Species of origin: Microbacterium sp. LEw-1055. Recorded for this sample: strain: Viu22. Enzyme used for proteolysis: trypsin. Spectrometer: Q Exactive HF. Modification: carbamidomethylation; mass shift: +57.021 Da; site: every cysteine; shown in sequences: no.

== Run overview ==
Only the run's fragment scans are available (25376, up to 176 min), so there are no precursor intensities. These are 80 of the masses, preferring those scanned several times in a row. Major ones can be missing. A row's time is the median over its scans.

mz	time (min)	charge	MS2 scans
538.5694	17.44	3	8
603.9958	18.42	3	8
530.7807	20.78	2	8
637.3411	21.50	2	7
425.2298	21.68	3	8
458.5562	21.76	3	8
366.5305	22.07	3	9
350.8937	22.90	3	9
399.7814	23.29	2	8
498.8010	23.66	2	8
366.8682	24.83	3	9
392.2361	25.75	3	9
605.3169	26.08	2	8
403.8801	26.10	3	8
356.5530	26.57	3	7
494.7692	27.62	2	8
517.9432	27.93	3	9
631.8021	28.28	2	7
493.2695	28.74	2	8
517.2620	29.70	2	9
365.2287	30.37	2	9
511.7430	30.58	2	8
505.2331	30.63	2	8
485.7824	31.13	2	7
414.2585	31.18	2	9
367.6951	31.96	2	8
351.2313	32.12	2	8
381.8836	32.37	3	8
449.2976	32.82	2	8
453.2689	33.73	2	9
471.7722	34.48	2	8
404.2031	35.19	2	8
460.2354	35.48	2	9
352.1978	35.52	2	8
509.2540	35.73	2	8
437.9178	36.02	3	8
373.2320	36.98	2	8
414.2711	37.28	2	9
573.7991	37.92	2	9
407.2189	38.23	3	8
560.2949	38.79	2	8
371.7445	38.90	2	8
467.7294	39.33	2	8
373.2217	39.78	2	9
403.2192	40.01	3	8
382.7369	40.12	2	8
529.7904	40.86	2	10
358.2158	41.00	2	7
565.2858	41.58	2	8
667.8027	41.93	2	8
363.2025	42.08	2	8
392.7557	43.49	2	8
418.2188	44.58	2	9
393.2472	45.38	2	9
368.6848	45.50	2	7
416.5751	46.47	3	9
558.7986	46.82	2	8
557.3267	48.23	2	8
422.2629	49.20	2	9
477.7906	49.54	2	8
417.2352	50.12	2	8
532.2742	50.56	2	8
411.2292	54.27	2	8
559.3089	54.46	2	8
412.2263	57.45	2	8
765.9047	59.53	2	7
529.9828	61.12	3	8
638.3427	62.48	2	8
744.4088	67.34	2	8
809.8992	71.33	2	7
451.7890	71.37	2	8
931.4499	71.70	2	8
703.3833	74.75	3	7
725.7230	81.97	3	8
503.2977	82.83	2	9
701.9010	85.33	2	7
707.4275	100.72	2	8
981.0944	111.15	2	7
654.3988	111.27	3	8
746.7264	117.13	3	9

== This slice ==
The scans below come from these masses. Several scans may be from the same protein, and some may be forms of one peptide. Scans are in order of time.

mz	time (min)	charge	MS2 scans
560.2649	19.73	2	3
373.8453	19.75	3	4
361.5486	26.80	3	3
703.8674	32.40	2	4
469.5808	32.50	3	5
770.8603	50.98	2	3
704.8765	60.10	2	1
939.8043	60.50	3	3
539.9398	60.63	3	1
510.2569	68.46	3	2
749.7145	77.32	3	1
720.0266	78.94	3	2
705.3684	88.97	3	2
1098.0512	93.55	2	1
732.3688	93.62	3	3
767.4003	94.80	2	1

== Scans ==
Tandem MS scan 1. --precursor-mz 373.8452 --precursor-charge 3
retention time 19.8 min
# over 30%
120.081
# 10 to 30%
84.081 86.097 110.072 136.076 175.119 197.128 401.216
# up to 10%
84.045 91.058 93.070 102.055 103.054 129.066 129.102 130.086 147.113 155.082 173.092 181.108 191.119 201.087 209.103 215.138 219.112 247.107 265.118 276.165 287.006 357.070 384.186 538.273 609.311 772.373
Annotation:
* 120.081 = immonium F
* 110.072 = immonium H
* 401.216 = y_3
* 136.076 = immonium Y
* 175.119 = y_1
* 84.045 = immonium E-18
* 102.055 = immonium E
* 538.273 = y_4
* 191.119 = a_2
* 173.092 = int AE-28
* 609.311 = y_5
* 201.087 = int AE
* 209.103 = int AH
* 772.373 = y_6
* 384.186 = y_3-17
* 219.112 = b_2
* 181.108 = int AH-28
Top candidate: FAEYAHPER [0.99]

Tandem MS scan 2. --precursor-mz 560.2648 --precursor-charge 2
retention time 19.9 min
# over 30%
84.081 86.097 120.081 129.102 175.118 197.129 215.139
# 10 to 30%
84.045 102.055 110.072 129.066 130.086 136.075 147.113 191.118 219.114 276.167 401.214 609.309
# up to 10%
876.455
The same neutral mass as scan 1, in a different charge state and at about the same time. The peaks in common include scan 1's b_2, y_1, y_3 and y_5.
Annotation:
* 120.081 = immonium F
* 175.118 = y_1
* 110.072 = immonium H
* 191.118 = a_2
* 219.114 = b_2
* 102.055 = immonium E
* 136.075 = immonium Y
* 401.214 = y_3
* 84.045 = immonium E-18
* 609.309 = y_5
Top candidate: FAEYAHPER [0.95]

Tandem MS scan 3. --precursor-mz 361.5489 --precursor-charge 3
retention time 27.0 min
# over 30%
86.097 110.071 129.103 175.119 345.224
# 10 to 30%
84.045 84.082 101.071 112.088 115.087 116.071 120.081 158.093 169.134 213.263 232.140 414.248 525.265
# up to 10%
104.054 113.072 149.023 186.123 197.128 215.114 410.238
Annotation:
* 86.097 = immonium L/I
* 175.119 = y_1
* 345.224 = y_3
* 129.103 = a_2
* 232.140 = y_2
* 158.093 = y_1-17
* 414.248 = y_8^2+
* 84.045 = immonium Q-17
* 112.088 = immonium R-17
* 101.071 = immonium Q
* 215.114 = y_2-17
* 410.238 = int QPAI
Top candidate: VGVVSQPAIGR [0.45]; or VGVVSQPALGR [0.45]
These differ only by I and L, which have the same mass.
Protein: Histidinol-phosphatase (MTE01_20050, A0A4Y3QPM8, Microbacterium testaceum)

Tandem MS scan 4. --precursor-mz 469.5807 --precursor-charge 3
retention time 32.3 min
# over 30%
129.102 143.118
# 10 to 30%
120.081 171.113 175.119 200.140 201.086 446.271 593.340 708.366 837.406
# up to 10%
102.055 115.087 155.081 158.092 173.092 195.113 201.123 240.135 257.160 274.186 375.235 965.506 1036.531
Annotation:
* 143.118 = a_2
* 837.406 = y_7
* 120.081 = immonium F
* 171.113 = b_2
* 175.119 = y_1
* 200.140 = int AK
* 593.340 = y_5
* 708.366 = y_6
* 201.086 = int EA
* 446.271 = y_4
* 173.092 = int AT
* 375.235 = y_3
* 102.055 = immonium E
* 965.506 = y_8
* 257.160 = y_2-17
* 201.123 = int TV
* 158.092 = y_1-17
* 274.186 = y_2
* 1036.531 = y_9
* 155.081 = int AT-18
Top candidate: AVEAAKEDFATVR [0.99]
Protein: Ribosome-recycling factor (frr, A0A2T7W604, Microbacterium testaceum)

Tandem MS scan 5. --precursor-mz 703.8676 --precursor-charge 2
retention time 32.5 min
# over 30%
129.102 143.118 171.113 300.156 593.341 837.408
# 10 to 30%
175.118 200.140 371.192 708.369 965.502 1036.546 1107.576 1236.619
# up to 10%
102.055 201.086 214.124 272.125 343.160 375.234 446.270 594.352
The same neutral mass as scan 4, at another charge and at about the same time. The peaks in common include that scan's y_1, y_3, y_4, y_5, y_6, y_7, y_8 and y_9.
Annotation:
* 143.118 = a_2
* 171.113 = b_2
* 837.408 = y_7
* 300.156 = b_3
* 593.341 = y_5
* 1036.546 = y_9
* 965.502 = y_8
* 708.369 = y_6
* 175.118 = y_1
* 1107.576 = y_10
* 371.192 = b_4
* 1236.619 = y_11
* 200.140 = int AK
* 201.086 = int EA
* 446.270 = y_4
* 102.055 = immonium E
* 272.125 = int EAA
* 375.234 = y_3
Top candidate: AVEAAKEDFATVR [0.99]
Protein: Ribosome-recycling factor (frr, A0A2T7W604, Microbacterium testaceum)

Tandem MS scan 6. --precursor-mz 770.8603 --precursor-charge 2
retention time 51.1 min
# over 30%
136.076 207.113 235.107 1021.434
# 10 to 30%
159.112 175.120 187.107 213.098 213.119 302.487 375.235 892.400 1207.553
Annotation:
* 207.113 = a_2
* 136.076 = immonium Y
* 235.107 = b_2
* 1021.434 = y_9
* 892.400 = y_8
* 1207.553 = y_11
* 175.120 = y_1
* 187.107 = int VS
* 375.235 = y_3
* 159.112 = int VS-28
Top candidate: AYVSVEADESDSLR [0.90]

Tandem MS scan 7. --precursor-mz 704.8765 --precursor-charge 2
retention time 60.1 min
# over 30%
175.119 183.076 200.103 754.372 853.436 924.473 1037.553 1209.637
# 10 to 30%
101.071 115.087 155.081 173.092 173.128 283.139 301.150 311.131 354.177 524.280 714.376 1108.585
Annotation:
* 924.473 = y_8
* 200.103 = b_2
* 853.436 = y_7
* 175.119 = y_1
* 1037.553 = y_9
* 183.076 = b_2-17
* 1209.637 = y_11
* 754.372 = y_6
* 283.139 = b_3-18
* 301.150 = b_3
* 101.071 = immonium Q
* 173.092 = int TA
* 354.177 = b_4-18
* 155.081 = int TA-18
* 1108.585 = y_10
* 524.280 = y_4
Top candidate: AQTALAVTETTFR [0.99]

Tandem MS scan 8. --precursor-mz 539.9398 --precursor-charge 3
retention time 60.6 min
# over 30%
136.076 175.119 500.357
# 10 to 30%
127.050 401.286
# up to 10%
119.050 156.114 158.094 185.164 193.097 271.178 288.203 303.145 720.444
Annotation:
* 136.076 = immonium Y
* 175.119 = y_1
* 500.357 = y_4
* 401.286 = y_3
* 720.444 = y_6
* 288.203 = y_2
* 271.178 = y_2-17
* 158.094 = y_1-17
Top candidate: GDYRYNEGYVLLR [0.90]

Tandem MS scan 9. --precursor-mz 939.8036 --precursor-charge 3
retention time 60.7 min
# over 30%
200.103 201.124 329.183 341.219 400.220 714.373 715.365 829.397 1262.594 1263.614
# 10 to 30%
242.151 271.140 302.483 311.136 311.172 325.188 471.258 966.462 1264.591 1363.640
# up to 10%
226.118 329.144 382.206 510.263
Annotation:
* 714.373 = y_6
* 329.183 = b_3
* 829.397 = y_7
* 201.124 = b_2
* 200.103 = int QA
* 400.220 = b_4
* 341.219 = y_3
* 966.462 = y_8
* 242.151 = int LQ
* 271.140 = int QAA
* 471.258 = b_5
* 311.172 = b_3-18
* 510.263 = b_6-18
* 382.206 = b_4-18
* 329.144 = int NDV
* 226.118 = int PQ
Top candidate: SLQAAGLEVGSINDVTPQAHN[Deamidated]GCRPPK [0.90]

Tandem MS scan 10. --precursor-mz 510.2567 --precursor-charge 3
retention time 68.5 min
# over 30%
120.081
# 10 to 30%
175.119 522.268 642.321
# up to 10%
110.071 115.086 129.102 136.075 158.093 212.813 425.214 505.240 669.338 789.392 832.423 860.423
Annotation:
* 120.081 = immonium F
* 522.268 = y_4
* 642.321 = b_6
* 175.119 = y_1
* 789.392 = b_7
* 860.423 = b_8
* 136.075 = immonium Y
* 425.214 = y_3
* 669.338 = y_5
* 505.240 = y_4-17
* 158.093 = y_1-17
Top candidate: ALRADDFAFPSYR [0.99]

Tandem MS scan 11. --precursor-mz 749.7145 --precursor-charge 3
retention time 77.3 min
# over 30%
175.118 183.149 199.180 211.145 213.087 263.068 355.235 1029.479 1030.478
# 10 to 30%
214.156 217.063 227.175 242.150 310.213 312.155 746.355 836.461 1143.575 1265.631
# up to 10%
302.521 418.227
Annotation: none made
Top candidate: unassigned

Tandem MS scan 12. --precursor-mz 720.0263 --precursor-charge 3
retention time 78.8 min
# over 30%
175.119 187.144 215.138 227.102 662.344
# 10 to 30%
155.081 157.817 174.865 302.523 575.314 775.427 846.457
Annotation:
* 187.144 = a_2
* 662.344 = y_6
* 227.102 = int PE
* 215.138 = b_2
* 175.119 = y_1
* 775.427 = y_7
* 575.314 = y_5
* 846.457 = y_8
* 155.081 = int GP
Top candidate: TLLNDADSAGGPEAALSGETIR [0.90]

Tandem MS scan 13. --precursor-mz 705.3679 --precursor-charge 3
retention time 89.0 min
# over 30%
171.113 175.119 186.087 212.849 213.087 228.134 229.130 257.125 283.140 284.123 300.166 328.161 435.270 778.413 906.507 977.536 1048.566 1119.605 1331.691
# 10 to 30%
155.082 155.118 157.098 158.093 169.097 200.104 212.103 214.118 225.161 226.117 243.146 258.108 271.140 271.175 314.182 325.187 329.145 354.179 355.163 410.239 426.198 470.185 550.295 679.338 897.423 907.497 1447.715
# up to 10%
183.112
Annotation:
* 1331.691 = y_12
* 257.125 = int GGAA
* 435.270 = y_3
* 186.087 = int GGA
* 778.413 = y_6
* 977.536 = y_8
* 175.119 = y_1
* 906.507 = y_7
* 1119.605 = y_10
* 284.123 = int ADP
* 1048.566 = y_9
* 228.134 = int IGG
* 200.104 = int GAA
* 214.118 = int AAA
* 157.098 = b_2
* 258.108 = int AAD
* 329.145 = int AAAD
* 271.140 = int GAAA
* 426.198 = int PDAAA
* 271.175 = int AAK
* 679.338 = y_5
* 158.093 = y_1-17
* 550.295 = y_4
Top candidate: GVIGGAAAADPDAAAKVEDLFR [0.99]

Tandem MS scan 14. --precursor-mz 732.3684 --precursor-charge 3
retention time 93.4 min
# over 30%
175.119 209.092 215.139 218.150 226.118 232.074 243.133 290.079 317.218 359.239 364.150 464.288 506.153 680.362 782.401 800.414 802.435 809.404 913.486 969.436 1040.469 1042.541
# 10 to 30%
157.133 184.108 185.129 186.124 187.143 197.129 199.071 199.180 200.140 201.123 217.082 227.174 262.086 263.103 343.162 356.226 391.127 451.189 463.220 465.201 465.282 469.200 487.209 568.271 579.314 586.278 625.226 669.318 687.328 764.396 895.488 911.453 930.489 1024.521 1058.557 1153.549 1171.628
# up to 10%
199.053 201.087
Annotation:
* 218.150 = y_2
* 969.436 = y_8
* 782.401 = b_8-18
* 1042.541 = b_10
* 680.362 = y_6
* 215.139 = int TL
* 243.133 = int IE
* 1040.469 = y_9
* 290.079 = int CE
* 464.288 = y_4
* 317.218 = y_3
* 506.153 = int CETD
* 800.414 = b_8
* 809.404 = y_7
* 364.150 = int TDF
* 232.074 = int AC
* 1024.521 = b_10-18
* 568.271 = b_6-18
* 197.129 = int TL-18
* 262.086 = int CE-28
* 895.488 = b_9-18
* 185.129 = int LA
* 579.314 = y_5
* 186.124 = int GK
* 199.071 = int TD-18
* 157.133 = int LA-28
* 469.200 = b_5-18
* 687.328 = b_7
* 586.278 = b_6
* 391.127 = int CET
* 201.123 = y_2-17
* 263.103 = int DF
* 200.140 = y_2-18
* 487.209 = b_5
* 1153.549 = y_10
* 217.082 = int TD
* 199.180 = int LI-28
* 187.143 = int TL-28
* 463.220 = int TDFV
* 227.174 = int LI
* 669.318 = b_7-18
Top candidate: EGDGKVTLIELACETDFVAK [0.99]

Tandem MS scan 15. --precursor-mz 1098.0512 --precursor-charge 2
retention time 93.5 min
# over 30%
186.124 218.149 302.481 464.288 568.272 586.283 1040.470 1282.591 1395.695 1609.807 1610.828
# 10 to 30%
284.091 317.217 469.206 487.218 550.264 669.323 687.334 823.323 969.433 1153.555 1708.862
Same neutral mass as scan 14, at another charge and at about the same time. Recurring here: scan 14's b_6, b_7, y_2, y_3, y_4, y_8, y_9 and y_10.
Annotation:
* 568.272 = b_6-18
* 218.149 = y_2
* 586.283 = b_6
* 1282.591 = y_11
* 464.288 = y_4
* 186.124 = int GK
* 1040.470 = y_9
* 1609.807 = y_14
* 1395.695 = y_12
* 687.334 = b_7
* 969.433 = y_8
* 1153.555 = y_10
* 669.323 = b_7-18
* 317.217 = y_3
* 487.218 = b_5
* 1708.862 = y_15
* 284.091 = b_3-18
* 469.206 = b_5-18
Top candidate: EGDGKVTLIELACETDFVAK [0.99]

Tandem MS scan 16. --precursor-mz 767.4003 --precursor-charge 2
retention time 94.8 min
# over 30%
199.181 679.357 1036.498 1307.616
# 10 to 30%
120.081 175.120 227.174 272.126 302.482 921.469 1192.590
Annotation:
* 199.181 = a_2
* 1307.616 = y_12
* 1036.498 = y_9
* 679.357 = y_6
* 1192.590 = y_11
* 175.120 = y_1
* 921.469 = y_8
* 120.081 = immonium F
* 227.174 = b_2
Top candidate: ILDGVDELFTANAR [0.90]

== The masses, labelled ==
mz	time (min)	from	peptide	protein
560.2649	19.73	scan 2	FAEYAHPER	-
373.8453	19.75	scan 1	FAEYAHPER	-
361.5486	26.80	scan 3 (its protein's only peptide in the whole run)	VGVVSQPAIGR (I or L uncertain)	Histidinol-phosphatase (A0A4Y3QPM8) (rests on one peptide)
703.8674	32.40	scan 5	AVEAAKEDFATVR	frr
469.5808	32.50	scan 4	AVEAAKEDFATVR	frr
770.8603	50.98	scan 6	AYVSVEADESDSLR	-
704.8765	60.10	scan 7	AQTALAVTETTFR	-
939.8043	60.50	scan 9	SLQAAGLEVGSINDVTPQAHN[Deamidated]GCRPPK	-
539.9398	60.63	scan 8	GDYRYNEGYVLLR	-
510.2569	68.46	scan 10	ALRADDFAFPSYR	-
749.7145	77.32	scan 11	no label	-
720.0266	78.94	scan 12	TLLNDADSAGGPEAALSGETIR	-
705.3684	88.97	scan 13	GVIGGAAAADPDAAAKVEDLFR	-
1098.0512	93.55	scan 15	EGDGKVTLIELACETDFVAK	-
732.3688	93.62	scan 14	EGDGKVTLIELACETDFVAK	-
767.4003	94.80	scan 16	ILDGVDELFTANAR	-